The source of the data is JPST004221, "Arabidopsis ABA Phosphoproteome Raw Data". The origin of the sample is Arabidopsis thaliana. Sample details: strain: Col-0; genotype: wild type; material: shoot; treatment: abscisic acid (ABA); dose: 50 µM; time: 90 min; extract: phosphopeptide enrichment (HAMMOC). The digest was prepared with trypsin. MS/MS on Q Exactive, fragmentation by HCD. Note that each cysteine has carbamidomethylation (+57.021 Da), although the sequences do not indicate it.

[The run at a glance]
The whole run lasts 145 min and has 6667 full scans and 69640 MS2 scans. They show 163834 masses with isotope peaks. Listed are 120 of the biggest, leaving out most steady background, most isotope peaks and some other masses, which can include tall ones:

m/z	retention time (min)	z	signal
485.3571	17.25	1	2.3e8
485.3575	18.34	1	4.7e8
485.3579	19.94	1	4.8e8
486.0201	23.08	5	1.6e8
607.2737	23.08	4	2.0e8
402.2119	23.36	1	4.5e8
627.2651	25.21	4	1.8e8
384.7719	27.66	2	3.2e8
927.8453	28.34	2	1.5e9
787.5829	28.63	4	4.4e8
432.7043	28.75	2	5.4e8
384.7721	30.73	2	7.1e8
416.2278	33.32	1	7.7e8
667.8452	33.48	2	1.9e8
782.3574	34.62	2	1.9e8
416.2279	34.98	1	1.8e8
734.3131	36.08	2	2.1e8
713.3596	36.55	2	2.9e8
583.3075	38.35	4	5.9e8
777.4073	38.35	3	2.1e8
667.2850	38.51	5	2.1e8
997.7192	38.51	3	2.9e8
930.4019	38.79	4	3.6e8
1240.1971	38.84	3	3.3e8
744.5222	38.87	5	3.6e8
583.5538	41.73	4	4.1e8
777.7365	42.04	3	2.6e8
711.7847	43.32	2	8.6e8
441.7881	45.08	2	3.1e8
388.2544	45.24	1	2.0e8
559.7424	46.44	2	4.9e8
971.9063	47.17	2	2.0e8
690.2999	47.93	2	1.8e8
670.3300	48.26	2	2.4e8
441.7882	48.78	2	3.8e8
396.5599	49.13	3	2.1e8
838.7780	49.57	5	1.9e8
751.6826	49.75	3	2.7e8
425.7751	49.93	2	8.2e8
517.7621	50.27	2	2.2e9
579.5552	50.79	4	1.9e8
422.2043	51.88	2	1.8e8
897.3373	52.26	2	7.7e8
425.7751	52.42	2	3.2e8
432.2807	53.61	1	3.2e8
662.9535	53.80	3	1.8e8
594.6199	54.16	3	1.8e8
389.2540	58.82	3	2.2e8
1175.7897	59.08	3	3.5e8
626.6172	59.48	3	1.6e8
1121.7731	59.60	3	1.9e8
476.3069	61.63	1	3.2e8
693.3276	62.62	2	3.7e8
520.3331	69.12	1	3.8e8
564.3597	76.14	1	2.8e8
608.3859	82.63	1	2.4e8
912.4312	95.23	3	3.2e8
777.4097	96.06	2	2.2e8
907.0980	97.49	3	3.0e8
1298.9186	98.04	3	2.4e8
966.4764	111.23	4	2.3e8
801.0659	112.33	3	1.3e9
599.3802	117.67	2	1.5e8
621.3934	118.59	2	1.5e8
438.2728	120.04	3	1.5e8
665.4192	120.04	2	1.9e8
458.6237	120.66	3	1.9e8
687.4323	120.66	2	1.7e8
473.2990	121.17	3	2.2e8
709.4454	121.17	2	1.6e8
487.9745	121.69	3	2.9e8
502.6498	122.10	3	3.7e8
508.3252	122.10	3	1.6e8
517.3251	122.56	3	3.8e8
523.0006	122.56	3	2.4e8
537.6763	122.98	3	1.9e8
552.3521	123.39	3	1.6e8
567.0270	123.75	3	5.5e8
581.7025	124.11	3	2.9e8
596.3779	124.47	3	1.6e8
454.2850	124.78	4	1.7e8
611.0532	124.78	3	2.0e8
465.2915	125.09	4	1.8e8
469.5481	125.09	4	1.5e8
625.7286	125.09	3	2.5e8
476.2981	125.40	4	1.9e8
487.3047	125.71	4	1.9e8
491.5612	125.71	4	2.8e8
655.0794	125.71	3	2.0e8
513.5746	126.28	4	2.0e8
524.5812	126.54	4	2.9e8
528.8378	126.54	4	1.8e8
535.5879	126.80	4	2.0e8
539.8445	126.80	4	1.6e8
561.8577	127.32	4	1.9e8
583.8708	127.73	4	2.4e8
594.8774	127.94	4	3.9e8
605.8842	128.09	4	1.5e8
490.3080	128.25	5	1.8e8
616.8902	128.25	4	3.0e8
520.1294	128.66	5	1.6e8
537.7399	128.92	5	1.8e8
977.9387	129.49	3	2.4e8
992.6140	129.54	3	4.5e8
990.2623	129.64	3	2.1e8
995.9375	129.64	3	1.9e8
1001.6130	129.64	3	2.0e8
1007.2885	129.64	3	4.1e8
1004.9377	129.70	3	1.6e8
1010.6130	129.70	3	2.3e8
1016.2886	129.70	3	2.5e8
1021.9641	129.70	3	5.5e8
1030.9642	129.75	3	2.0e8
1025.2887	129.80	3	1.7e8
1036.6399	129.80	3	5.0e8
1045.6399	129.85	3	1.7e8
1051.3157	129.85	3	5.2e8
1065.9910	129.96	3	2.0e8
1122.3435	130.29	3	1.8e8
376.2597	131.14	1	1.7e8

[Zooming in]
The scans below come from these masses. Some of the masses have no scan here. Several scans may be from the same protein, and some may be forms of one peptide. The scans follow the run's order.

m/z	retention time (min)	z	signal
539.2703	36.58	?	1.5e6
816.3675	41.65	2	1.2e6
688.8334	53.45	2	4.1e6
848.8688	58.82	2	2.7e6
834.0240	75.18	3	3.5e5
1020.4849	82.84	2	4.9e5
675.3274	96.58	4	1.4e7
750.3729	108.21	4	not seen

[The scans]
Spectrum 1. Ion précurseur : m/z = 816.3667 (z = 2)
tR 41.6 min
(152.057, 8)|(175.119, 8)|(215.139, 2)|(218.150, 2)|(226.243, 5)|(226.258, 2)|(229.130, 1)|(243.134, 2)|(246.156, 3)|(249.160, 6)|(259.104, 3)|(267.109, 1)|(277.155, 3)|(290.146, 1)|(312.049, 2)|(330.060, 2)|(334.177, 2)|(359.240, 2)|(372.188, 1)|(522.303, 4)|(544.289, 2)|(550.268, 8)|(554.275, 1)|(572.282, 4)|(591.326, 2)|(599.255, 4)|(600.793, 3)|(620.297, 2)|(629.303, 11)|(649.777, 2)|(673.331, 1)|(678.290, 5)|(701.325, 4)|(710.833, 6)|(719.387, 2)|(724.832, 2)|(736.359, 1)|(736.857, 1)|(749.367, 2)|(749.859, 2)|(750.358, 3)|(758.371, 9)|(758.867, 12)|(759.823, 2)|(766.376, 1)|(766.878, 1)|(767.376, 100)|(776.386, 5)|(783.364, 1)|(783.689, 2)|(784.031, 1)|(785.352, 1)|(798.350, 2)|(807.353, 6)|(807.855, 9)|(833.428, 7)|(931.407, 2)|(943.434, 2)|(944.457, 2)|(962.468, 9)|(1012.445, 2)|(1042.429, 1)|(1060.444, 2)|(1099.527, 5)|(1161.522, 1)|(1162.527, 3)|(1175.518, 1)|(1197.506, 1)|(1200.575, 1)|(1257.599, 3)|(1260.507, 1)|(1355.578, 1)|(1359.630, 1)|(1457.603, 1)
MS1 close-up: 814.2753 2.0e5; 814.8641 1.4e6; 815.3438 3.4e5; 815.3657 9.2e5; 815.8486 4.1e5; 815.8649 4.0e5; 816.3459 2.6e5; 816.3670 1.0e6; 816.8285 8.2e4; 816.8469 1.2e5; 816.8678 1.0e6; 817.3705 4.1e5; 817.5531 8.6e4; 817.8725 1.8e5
Peak annotations:
- y1 +R, 175.119
- y2 +A, 246.156
- y3 +L, 359.240
- y4 +Y, 522.303
- y7 +NQS[+79.9663], 931.407
- y8 +E, 1060.444
- y9 +H, 1197.506
- y9++, 599.255
- y10++ +T, 649.777
- y11 +G, 1355.578
- y11++, 678.290
- y12++ +Y, 759.823
- b2 +LY, 277.155
- b3 +G, 334.177
- b5 +TH, 572.282
- b6 +E, 701.325
- b8 +NQ, 943.434
- b12, 1457.603
- y2-NH3, 229.130
- y5-H3PO4, 591.326
- y6-H3PO4, 719.387
- y7-H3PO4, 833.428
- y8-H3PO4, 962.468
- y8-H2O, 1042.429
- y9-H3PO4, 1099.527
- y9-H3PO4++, 550.268
- y10-H3PO4, 1200.575
- y10-H3PO4++, 600.793
- y11-H3PO4, 1257.599
- y11-H3PO4++, 629.303
- y12-H3PO4++, 710.833
- b5-H2O, 554.275
- b9-H3PO4, 1012.445
- b10-H3PO4, 1175.518
- b12-H3PO4, 1359.630
- a2, 249.160
- a5, 544.289
- a6, 673.331
- precursor-H3PO4++, 767.376
- precursor-H2O++, 807.353
- precursor-NH3++, 807.855
- int. HE, 267.109
Interpretation: LYGTHENQS[+79.9663]YLAR
Confidence: high
Protein: Monosaccharide-sensing protein 1 (MSSP1, Q96290)

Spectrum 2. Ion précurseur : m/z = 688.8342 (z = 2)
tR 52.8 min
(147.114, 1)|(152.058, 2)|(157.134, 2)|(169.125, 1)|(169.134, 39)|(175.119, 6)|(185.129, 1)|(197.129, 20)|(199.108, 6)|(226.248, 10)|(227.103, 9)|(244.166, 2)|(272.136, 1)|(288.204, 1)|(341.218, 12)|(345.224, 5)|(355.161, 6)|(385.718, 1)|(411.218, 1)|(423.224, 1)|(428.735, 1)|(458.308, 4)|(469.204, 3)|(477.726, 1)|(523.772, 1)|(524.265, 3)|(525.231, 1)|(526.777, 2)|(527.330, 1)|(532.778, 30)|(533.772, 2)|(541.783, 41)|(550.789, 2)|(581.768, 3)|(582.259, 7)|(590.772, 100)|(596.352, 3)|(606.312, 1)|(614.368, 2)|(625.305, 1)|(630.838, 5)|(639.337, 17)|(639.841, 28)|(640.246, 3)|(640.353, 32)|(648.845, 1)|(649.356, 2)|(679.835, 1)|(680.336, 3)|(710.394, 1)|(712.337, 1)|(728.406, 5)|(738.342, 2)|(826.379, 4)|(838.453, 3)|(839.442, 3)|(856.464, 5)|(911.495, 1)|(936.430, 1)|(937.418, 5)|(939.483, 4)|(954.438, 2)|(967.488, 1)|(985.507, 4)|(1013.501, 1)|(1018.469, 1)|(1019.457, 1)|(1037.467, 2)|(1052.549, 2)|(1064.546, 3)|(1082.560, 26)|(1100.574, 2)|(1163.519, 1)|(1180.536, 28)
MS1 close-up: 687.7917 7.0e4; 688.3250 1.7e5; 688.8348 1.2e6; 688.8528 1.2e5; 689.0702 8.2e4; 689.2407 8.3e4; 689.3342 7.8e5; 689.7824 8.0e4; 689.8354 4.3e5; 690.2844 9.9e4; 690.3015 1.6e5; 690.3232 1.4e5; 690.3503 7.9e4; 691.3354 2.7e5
Peak annotations:
- y1 +R, 175.119
- y2 +L, 288.204
- y3 +G, 345.224
- y4 +L, 458.308
- y5 +S[+79.9663], 625.305
- y6 +S, 712.337
- y7 +N, 826.379
- y8 +Q, 954.438
- y8++, 477.726
- y10 +PE, 1180.536
- y10++, 590.772
- b2 +PV, 197.129
- b4 +PE, 423.224
- y5-H3PO4, 527.330
- y6-H3PO4, 614.368
- y7-H3PO4, 728.406
- y8-H3PO4, 856.464
- y8-H2O, 936.430
- y8-NH3, 937.418
- y8-H3PO4++, 428.735
- y9-H3PO4, 985.507
- y10-H3PO4, 1082.560
- y10-NH3, 1163.519
- y10-H3PO4++, 541.783
- y10-H2O++, 581.768
- y10-NH3++, 582.259
- a2, 169.134
- precursor-H3PO4++, 639.841
- int. PE-CO, 199.108
- int. PE, 227.103
- int. PEQ, 355.161
- int. PEQN, 469.204
Interpretation: PVPEQNSS[+79.9663]LGLR
Confidence: fairly high
Protein: Monosaccharide-sensing protein 1 (MSSP1, Q96290)

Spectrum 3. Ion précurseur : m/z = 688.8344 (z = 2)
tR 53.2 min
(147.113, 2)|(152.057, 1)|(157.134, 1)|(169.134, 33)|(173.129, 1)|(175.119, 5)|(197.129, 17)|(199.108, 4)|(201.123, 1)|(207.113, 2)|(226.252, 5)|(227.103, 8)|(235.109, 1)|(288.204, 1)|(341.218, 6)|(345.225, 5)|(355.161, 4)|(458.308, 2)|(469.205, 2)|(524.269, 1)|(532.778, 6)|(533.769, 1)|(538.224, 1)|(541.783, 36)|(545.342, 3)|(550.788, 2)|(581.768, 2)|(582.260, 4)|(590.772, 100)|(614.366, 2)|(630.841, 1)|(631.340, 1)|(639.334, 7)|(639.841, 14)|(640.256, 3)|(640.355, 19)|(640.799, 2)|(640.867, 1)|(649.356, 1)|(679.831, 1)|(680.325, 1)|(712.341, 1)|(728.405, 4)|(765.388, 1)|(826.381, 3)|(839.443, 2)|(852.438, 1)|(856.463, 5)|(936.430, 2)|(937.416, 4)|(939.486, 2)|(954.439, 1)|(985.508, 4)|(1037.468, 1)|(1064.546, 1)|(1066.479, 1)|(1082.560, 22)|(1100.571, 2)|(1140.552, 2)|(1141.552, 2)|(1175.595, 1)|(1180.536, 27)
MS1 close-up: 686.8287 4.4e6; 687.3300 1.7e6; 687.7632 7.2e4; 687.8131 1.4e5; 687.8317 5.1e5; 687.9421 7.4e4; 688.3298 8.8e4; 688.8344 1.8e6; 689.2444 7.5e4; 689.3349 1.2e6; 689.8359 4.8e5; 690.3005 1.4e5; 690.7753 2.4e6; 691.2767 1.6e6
Same precursor as scan 2 and at about the same time. A modification may sit on another residue here, which would move the fragments between the two sites. The peaks in common include that scan's y2, y3, y4, y6, y7, y8, y10 and y10++.
Peak annotations:
- y1 +R, 175.119
- y2 +L, 288.204
- y3 +G, 345.225
- y4 +L, 458.308
- y5 +S, 545.342
- y6 +S[+79.9663], 712.341
- y7 +N, 826.381
- y8 +Q, 954.439
- y10 +PE, 1180.536
- y10++, 590.772
- b2 +PV, 197.129
- y6-H3PO4, 614.366
- y7-H3PO4, 728.405
- y8-H3PO4, 856.463
- y8-H2O, 936.430
- y8-NH3, 937.416
- y9-H3PO4, 985.508
- y10-H3PO4, 1082.560
- y10-H3PO4++, 541.783
- y10-H2O++, 581.768
- y10-NH3++, 582.260
- a2, 169.134
- precursor-H3PO4++, 639.841
- precursor-H2O++, 679.831
- precursor-NH3++, 680.325
- int. SL-CO, 173.129
- int. PE-CO, 199.108
- int. SL, 201.123
- int. PE, 227.103
- int. PEQ, 355.161
- int. PEQN, 469.205
Interpretation: PVPEQNS[+79.9663]SLGLR
Confidence: fairly high
Protein: Monosaccharide-sensing protein 1 (MSSP1, Q96290)

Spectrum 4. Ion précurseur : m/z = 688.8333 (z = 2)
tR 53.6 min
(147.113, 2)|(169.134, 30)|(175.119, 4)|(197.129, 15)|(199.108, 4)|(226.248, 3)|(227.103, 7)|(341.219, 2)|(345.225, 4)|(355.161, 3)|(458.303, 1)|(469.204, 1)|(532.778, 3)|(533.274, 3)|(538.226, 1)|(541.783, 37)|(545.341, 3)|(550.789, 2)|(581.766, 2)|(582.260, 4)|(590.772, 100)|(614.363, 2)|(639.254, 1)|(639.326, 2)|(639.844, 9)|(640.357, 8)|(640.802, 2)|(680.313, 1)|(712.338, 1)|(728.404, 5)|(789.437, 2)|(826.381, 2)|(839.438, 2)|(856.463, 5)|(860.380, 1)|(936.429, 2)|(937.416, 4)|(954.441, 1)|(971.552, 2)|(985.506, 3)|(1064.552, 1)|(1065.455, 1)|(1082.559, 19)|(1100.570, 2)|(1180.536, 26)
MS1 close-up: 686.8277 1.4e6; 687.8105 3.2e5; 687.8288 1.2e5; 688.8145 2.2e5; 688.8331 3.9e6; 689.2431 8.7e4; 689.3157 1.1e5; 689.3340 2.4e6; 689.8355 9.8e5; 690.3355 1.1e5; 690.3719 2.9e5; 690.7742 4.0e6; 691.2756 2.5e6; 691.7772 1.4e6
Same precursor as scan 2. A modification may sit on another residue here, which would move the fragments between the two sites. The peaks in common include scan 2's b2, y1, y3, y6, y7, y8, y10 and y10++.
Peak annotations:
- y1 +R, 175.119
- y3 +GL, 345.225
- y5 +SL, 545.341
- y6 +S[+79.9663], 712.338
- y7 +N, 826.381
- y8 +Q, 954.441
- y10 +PE, 1180.536
- y10++, 590.772
- b2 +PV, 197.129
- y6-H3PO4, 614.363
- y7-H3PO4, 728.404
- y8-H3PO4, 856.463
- y8-H2O, 936.429
- y8-NH3, 937.416
- y9-H3PO4, 985.506
- y10-H3PO4, 1082.559
- y10-H3PO4++, 541.783
- y10-H2O++, 581.766
- y10-NH3++, 582.260
- b5-H2O, 533.274
- a2, 169.134
- precursor-H3PO4++, 639.844
- precursor-NH3++, 680.313
- int. PE-CO, 199.108
- int. PE, 227.103
- int. PEQ, 355.161
- int. PEQN, 469.204
Interpretation: PVPEQNS[+79.9663]SLGLR
Confidence: fairly high
Protein: Monosaccharide-sensing protein 1 (MSSP1, Q96290)

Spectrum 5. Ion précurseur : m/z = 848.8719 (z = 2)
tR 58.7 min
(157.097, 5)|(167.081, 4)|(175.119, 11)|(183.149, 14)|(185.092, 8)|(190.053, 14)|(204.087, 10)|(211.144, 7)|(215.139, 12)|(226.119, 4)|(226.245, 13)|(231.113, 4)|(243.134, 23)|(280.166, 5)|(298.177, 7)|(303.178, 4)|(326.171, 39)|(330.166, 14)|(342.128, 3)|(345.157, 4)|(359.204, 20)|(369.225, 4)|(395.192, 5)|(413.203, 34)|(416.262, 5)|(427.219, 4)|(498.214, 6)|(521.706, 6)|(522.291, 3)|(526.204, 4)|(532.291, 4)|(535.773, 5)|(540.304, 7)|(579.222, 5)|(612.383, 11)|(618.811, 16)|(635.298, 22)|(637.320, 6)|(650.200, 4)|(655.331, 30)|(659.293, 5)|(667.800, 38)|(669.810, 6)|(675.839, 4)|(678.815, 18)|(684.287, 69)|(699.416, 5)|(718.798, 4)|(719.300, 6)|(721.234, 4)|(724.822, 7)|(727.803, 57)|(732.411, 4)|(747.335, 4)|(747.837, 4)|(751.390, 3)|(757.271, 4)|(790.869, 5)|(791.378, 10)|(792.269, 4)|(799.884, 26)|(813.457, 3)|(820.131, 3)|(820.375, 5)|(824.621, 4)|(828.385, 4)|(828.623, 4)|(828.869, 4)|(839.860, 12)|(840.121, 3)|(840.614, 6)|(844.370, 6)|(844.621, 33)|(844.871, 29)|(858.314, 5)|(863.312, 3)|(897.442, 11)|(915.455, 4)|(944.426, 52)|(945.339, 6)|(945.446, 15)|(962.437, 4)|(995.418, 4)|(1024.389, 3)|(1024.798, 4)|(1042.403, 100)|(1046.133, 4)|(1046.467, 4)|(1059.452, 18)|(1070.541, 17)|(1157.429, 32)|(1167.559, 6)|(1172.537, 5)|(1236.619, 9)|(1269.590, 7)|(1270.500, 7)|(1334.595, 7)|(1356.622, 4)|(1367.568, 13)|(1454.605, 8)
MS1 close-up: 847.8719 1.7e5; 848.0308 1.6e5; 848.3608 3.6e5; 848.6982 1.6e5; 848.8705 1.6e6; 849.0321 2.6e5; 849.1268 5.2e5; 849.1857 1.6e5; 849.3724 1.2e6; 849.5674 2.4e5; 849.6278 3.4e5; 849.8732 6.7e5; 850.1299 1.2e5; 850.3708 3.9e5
Peak annotations:
- y1 +R, 175.119
- y3 +PS, 359.204
- y4 +S[+79.9663], 526.204
- y6 +CA, 757.271
- y7 +T, 858.314
- y9 +PS, 1042.403
- y9++, 521.706
- y10 +D, 1157.429
- y10++, 579.222
- y12 +PI, 1367.568
- y12++, 684.287
- y13 +S, 1454.605
- y13++, 727.803
- b2 +LE, 243.134
- b3 +S, 330.166
- b4 +P, 427.219
- b5 +I, 540.304
- b6 +D, 655.331
- y6-H3PO4, 659.293
- y9-H3PO4, 944.426
- y9-H2O, 1024.389
- y10-H3PO4, 1059.452
- y11-H3PO4, 1172.537
- y12-H3PO4, 1269.590
- y12-H3PO4++, 635.298
- y13-H3PO4, 1356.622
- y13-H3PO4++, 678.815
- y13-H2O++, 718.798
- b5-H2O, 522.291
- b6-H2O, 637.320
- a2, 215.139
- precursor-H3PO4++, 799.884
- precursor-H2O++, 839.860
- int. SP-CO, 157.097
- int. SP-H2O, 167.081
- int. PI-CO, 183.149
- int. SP, 185.092
- int. PI, 211.144
- int. SPI-H2O, 280.166
- int. SPI, 298.177
- int. PID, 326.171
- int. SPID, 413.203
- y13-H2O++ isotope, 719.300
Interpretation: LESPIDPSTCAS[+79.9663]PSR
Confidence: fairly high
Protein: C2 and GRAM domain-containing protein At1g03370 (At1g03370, Q9ZVT9)

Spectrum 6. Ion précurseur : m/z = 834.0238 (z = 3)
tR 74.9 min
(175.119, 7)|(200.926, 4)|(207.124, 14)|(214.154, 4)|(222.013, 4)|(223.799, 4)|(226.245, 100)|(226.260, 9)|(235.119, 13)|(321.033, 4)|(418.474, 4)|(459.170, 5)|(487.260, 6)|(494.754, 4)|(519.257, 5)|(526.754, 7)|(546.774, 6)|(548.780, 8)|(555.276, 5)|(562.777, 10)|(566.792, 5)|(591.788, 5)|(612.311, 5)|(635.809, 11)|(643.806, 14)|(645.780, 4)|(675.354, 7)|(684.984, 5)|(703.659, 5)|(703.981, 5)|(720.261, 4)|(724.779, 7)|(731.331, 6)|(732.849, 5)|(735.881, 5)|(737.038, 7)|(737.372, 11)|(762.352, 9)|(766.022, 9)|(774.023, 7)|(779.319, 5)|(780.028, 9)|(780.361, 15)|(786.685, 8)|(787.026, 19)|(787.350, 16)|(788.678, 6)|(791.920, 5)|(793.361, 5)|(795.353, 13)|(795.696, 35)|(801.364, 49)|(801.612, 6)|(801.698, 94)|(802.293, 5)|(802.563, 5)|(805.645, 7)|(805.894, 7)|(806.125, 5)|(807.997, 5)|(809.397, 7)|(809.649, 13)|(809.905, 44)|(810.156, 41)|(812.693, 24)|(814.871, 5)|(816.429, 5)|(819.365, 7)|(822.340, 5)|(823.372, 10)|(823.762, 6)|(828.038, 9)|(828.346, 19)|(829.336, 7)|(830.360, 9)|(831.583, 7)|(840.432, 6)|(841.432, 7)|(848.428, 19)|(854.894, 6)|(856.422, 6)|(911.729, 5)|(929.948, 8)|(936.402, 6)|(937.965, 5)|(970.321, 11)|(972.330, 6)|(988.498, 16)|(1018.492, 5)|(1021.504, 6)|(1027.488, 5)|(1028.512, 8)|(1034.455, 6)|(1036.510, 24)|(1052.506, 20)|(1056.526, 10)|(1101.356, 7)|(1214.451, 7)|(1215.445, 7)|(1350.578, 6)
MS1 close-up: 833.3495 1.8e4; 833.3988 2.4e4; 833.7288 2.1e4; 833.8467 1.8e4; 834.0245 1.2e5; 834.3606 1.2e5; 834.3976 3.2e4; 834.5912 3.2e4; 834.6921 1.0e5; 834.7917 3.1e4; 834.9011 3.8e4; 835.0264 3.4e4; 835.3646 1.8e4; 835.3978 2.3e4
Peak annotations:
- y1 +R, 175.119
- y10, 1052.506
- y10++, 526.754
- y12++ +PH, 643.806
- y15++ +DMI, 823.372
- b8, 970.321
- b9 +M, 1101.356
- b10 +I, 1214.451
- b12++ +PH, 724.779
- y10-CH4SO, 988.498
- y10-CH4SO++, 494.754
- y15-NH3++, 814.871
- b12-H3PO4, 1350.578
- precursor-H3PO4+++, 801.364
- precursor-CH4SO+++, 812.693
- precursor-NH3+++, 828.346
- precursor-H3PO4+++ isotope, 801.698
- b10 isotope, 1215.445
Interpretation: [-17.0265]-QTTS[+79.9663]MDKDMIPHPTSGSTLSM[+15.9949]R
Confidence: low
Also possible: [-17.0265]-QT[+79.9663]TSMDKDMIPHPTSGSTLSM[+15.9949]R - very low; [-17.0265]-QTT[+79.9663]SMDKDMIPHPTSGSTLSM[+15.9949]R - very low
The doubt is over which residue is modified.
Protein: Monosaccharide-sensing protein 1 (MSSP1, Q96290)

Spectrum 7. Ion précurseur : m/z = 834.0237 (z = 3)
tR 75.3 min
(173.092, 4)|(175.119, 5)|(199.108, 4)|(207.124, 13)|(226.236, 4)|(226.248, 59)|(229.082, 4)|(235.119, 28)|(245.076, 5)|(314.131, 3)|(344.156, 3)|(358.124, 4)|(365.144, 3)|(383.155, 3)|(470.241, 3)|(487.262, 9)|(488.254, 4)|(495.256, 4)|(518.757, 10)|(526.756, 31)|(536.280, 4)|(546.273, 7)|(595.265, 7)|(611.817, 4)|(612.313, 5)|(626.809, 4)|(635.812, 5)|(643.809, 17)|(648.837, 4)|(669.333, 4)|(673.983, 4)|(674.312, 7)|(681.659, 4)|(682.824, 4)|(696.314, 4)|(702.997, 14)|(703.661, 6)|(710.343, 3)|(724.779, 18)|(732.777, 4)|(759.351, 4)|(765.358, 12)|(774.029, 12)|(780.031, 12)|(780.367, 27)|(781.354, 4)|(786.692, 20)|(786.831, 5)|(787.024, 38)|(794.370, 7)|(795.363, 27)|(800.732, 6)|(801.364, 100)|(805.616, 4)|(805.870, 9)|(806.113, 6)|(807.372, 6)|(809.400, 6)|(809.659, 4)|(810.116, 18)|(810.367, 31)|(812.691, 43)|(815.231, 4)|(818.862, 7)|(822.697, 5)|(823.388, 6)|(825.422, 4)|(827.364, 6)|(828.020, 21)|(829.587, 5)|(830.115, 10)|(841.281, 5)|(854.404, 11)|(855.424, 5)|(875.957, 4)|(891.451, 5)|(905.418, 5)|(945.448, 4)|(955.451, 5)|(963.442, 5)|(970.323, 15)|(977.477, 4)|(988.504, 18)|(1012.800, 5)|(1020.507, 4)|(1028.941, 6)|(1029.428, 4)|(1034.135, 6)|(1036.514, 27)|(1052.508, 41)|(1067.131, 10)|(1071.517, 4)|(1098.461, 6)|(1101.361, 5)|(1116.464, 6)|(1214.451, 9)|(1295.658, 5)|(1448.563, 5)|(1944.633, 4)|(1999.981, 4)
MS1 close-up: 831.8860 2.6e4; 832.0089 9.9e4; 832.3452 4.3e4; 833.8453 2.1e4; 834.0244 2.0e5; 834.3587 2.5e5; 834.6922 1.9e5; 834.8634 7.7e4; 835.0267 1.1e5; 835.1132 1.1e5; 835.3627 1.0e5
Peak annotations:
- y1 +R, 175.119
- y6, 710.343
- y8 +SG, 854.404
- y9 +T, 955.451
- y10 +P, 1052.508
- y10++, 526.756
- y12++ +PH, 643.809
- y15++ +DMI, 823.388
- b3 +[-17.0265]-QTT, 314.131
- b8, 970.323
- b9 +M, 1101.361
- b10 +I, 1214.451
- b12 +PH, 1448.563
- b12++, 724.779
- y9-CH4SO, 891.451
- y10-CH4SO, 988.504
- b4-H3PO4, 383.155
- b10-H3PO4, 1116.464
- precursor-H3PO4+++, 801.364
- precursor-CH4SO+++, 812.691
- precursor-H2O+++, 828.020
- int. KDMI, 488.254
Interpretation: [-17.0265]-QTTS[+79.9663]MDKDMIPHPTSGSTLSM[+15.9949]R
Confidence: medium
Also possible: [-17.0265]-QT[+79.9663]TSMDKDMIPHPTSGSTLSM[+15.9949]R - very low; [-17.0265]-QTT[+79.9663]SMDKDMIPHPTSGSTLSM[+15.9949]R - very low
The doubt is over which residue is modified.
Protein: Monosaccharide-sensing protein 1 (MSSP1, Q96290)

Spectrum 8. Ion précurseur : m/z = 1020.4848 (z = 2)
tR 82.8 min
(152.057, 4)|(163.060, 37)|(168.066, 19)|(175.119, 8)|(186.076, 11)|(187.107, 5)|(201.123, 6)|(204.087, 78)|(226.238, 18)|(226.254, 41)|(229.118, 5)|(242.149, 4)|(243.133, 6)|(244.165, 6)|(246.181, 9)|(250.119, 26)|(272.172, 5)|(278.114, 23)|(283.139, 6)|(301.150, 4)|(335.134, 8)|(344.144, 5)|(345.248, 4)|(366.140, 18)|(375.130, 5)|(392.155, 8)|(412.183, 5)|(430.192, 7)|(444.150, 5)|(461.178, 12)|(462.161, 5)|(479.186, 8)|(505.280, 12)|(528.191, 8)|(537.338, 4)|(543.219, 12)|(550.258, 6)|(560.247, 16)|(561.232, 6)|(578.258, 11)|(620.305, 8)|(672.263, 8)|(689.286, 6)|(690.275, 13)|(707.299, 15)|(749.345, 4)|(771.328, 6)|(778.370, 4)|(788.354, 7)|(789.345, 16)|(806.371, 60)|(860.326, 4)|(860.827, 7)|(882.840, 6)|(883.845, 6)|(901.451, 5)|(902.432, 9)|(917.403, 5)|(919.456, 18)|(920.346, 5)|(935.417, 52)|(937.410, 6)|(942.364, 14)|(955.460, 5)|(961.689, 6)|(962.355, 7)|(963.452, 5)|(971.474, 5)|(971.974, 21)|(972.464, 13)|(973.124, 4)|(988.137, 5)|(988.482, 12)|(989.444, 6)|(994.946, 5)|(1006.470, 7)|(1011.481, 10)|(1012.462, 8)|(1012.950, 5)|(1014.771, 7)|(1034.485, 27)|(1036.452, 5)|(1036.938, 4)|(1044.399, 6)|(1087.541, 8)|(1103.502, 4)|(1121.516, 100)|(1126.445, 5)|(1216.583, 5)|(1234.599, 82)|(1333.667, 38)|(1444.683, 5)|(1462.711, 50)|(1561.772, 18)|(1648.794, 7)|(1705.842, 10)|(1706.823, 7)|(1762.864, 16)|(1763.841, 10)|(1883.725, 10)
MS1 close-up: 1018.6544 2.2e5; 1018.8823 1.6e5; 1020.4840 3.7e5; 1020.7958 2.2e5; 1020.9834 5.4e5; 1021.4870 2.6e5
Peak annotations:
- y2 +VK, 246.181
- y3 +V, 345.248
- y4 +C, 505.280
- y5 +D, 620.305
- y6 +E, 749.345
- y8 +EG, 935.417
- y9 +V, 1034.485
- y10 +S, 1121.516
- y12 +VL, 1333.667
- y13 +E, 1462.711
- y14 +V, 1561.772
- y15 +S, 1648.794
- y16 +G, 1705.842
- y17 +G, 1762.864
- y18++ +Y, 963.452
- b2 +NY, 278.114
- b3 +G, 335.134
- b4 +G, 392.155
- b5 +S, 479.186
- b6 +V, 578.258
- b7 +E, 707.299
- b8 +V, 806.371
- b9 +L, 919.456
- b10 +S, 1006.470
- b12 +VE, 1234.599
- y8-H2O, 917.403
- y10-H2O, 1103.502
- y13-H2O, 1444.683
- b4-NH3, 375.130
- b5-H2O, 461.178
- b5-NH3, 462.161
- b6-H2O, 560.247
- b6-NH3, 561.232
- b7-H2O, 689.286
- b7-NH3, 690.275
- b8-H2O, 788.354
- b8-NH3, 789.345
- b9-H2O, 901.451
- b9-NH3, 902.432
- b10-H2O, 988.482
- b10-NH3, 989.444
- b11-H2O, 1087.541
- b12-H2O, 1216.583
- a2, 250.119
- a6, 550.258
- a8, 778.370
- precursor-H2O++, 1011.481
- int. SV, 187.107
- int. LS, 201.123
- int. VE, 229.118
- int. GGSV, 301.150
Interpretation: NYGGSVEVLSVEGEDCVVK
Confidence: high
Protein: NifU-like protein 1, chloroplastic (NIFU1, Q93W77)

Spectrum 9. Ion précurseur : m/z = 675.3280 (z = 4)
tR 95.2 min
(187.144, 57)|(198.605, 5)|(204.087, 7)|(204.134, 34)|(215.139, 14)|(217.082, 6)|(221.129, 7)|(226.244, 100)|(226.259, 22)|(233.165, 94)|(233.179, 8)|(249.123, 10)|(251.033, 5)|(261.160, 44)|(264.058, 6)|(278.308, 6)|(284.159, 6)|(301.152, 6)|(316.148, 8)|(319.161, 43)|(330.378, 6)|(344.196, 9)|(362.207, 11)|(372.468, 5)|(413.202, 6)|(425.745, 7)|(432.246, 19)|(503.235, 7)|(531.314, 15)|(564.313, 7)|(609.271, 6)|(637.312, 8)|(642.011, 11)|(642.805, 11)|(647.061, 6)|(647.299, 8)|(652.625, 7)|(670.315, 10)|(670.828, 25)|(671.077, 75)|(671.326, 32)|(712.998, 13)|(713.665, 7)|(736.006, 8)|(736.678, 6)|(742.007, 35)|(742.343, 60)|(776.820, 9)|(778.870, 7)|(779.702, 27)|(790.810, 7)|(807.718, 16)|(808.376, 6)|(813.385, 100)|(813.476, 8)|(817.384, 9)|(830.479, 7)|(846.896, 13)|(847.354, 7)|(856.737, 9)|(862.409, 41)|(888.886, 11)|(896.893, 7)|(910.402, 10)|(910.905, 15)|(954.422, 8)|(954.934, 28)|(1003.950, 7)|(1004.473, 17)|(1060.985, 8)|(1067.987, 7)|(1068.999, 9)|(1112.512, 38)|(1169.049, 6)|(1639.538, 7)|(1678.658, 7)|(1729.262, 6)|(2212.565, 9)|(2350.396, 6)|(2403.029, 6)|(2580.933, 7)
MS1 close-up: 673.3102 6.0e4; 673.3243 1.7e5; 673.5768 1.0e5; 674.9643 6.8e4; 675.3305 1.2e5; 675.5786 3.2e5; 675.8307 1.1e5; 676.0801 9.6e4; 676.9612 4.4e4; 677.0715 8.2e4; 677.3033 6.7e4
Peak annotations:
- y2 +GK, 204.134
- y3 +N[+0.9840], 319.161
- y4 +I, 432.246
- y5 +V, 531.314
- y7 +WI, 830.479
- y14++, 846.896
- y16++ +SE, 954.934
- y17++ +V, 1004.473
- y18++ +E, 1068.999
- y18+++, 712.998
- y19++ +S, 1112.512
- y19+++, 742.007
- y20++ +L, 1169.049
- y20+++, 779.702
- y21+++ +T, 813.385
- y22+++ +F, 862.409
- y22++++, 647.061
- b2 +IF, 261.160
- b3 +T, 362.207
- y3-H2O, 301.152
- b3-H2O, 344.196
- a2, 233.165
- precursor-H2O++++, 670.828
- precursor-NH3++++, 671.077
- int. TL-CO, 187.144
- int. TL, 215.139
- int. SE, 217.082
- int. FT-CO, 221.129
- int. FT, 249.123
- int. SEV, 316.148
- precursor-NH3++++ isotope, 671.326
- y19+++ isotope, 742.343
Interpretation: IFTLSEVSEHNQAHDCWIVIN[+0.9840]GK
Confidence: high
Protein: Cytochrome b5 isoform B (CYTB5-B, O48845)

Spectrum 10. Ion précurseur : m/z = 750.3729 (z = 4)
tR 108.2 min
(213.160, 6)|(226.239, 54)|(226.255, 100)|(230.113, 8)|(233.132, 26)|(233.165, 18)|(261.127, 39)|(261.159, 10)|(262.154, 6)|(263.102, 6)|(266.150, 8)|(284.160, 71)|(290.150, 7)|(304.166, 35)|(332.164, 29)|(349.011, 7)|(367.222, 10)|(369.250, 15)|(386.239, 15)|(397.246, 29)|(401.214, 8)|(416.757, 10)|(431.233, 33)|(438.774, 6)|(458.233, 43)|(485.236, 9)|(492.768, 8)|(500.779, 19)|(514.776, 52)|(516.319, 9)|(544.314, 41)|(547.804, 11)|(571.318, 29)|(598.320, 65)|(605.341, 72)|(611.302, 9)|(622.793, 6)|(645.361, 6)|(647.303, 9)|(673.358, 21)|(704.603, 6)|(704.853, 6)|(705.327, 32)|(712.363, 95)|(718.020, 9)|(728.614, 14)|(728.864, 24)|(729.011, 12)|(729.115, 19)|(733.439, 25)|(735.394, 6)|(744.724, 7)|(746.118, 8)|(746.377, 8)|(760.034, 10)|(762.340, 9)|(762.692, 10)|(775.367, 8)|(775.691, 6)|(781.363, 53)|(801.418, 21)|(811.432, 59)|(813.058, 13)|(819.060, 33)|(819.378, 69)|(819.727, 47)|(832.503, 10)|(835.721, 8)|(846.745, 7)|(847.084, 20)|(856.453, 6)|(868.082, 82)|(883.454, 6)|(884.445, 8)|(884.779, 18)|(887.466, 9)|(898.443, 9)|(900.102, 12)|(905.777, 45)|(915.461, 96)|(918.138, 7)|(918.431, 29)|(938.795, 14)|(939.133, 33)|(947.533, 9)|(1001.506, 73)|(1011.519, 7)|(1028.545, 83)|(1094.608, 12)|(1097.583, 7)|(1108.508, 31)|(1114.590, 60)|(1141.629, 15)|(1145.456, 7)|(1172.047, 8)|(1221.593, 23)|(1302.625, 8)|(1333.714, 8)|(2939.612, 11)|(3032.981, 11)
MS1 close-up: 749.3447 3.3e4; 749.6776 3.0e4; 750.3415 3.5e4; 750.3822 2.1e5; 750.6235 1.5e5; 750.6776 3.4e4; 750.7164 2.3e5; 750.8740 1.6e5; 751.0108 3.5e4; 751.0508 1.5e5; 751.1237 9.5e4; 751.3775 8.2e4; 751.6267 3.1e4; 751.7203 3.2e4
Peak annotations:
- y2 +SR, 262.154
- y5 +PFV, 605.341
- y6 +K, 733.439
- y6++, 367.222
- y7 +V, 832.503
- y7++, 416.757
- y8 +D, 947.533
- y9 +F, 1094.608
- y9++, 547.804
- y12++ +FEV, 735.394
- y20+++, 781.363
- y21+++ +I, 819.060
- y22+++ +F, 868.082
- y23+++ +I, 905.777
- y24+++ +V, 938.795
- y25++++ +P, 728.614
- b3 +SPV, 284.160
- b4 +I, 397.246
- b5 +F, 544.314
- b3-H2O, 266.150
- a4, 369.250
- a5, 516.319
- precursor-NH3++++, 746.118
- y25++++ isotope, 728.864
- y25++++ 2nd isotope, 729.115
- y24+++ isotope, 939.133
Interpretation: SPVIFIGTGEHM[+15.9949]DEFEVFDVKPFVSR
Confidence: fairly high
Protein: Signal recognition particle subunit SRP54 1 (SRP-54A, P37106) (or a close relative)

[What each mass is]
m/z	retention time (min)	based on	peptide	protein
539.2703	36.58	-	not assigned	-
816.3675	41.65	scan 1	LYGTHENQS[+79.9663]YLAR	MSSP1
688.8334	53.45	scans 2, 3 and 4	PVPEQNS[+79.9663]SLGLR	MSSP1
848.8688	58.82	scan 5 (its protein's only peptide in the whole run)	LESPIDPSTCAS[+79.9663]PSR	At1g03370 (rests on one peptide)
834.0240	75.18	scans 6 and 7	[-17.0265]-QTTS[+79.9663]MDKDMIPHPTSGSTLSM[+15.9949]R (site uncertain)	MSSP1
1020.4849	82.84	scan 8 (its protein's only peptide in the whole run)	NYGGSVEVLSVEGEDCVVK	NIFU1 (rests on one peptide)
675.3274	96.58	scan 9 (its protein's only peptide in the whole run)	IFTLSEVSEHNQAHDCWIVIN[+0.9840]GK	CYTB5-B (rests on one peptide)
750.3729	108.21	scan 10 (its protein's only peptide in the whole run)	SPVIFIGTGEHM[+15.9949]DEFEVFDVKPFVSR	SRP-54A (or a close relative) (rests on one peptide)

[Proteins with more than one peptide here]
- Scans 1, 2, 3, 4, 6 and 7: 3 peptides of Monosaccharide-sensing protein 1 (MSSP1, Q96290). These scans cover residues 258-282 and 382-403 of its 734 residues.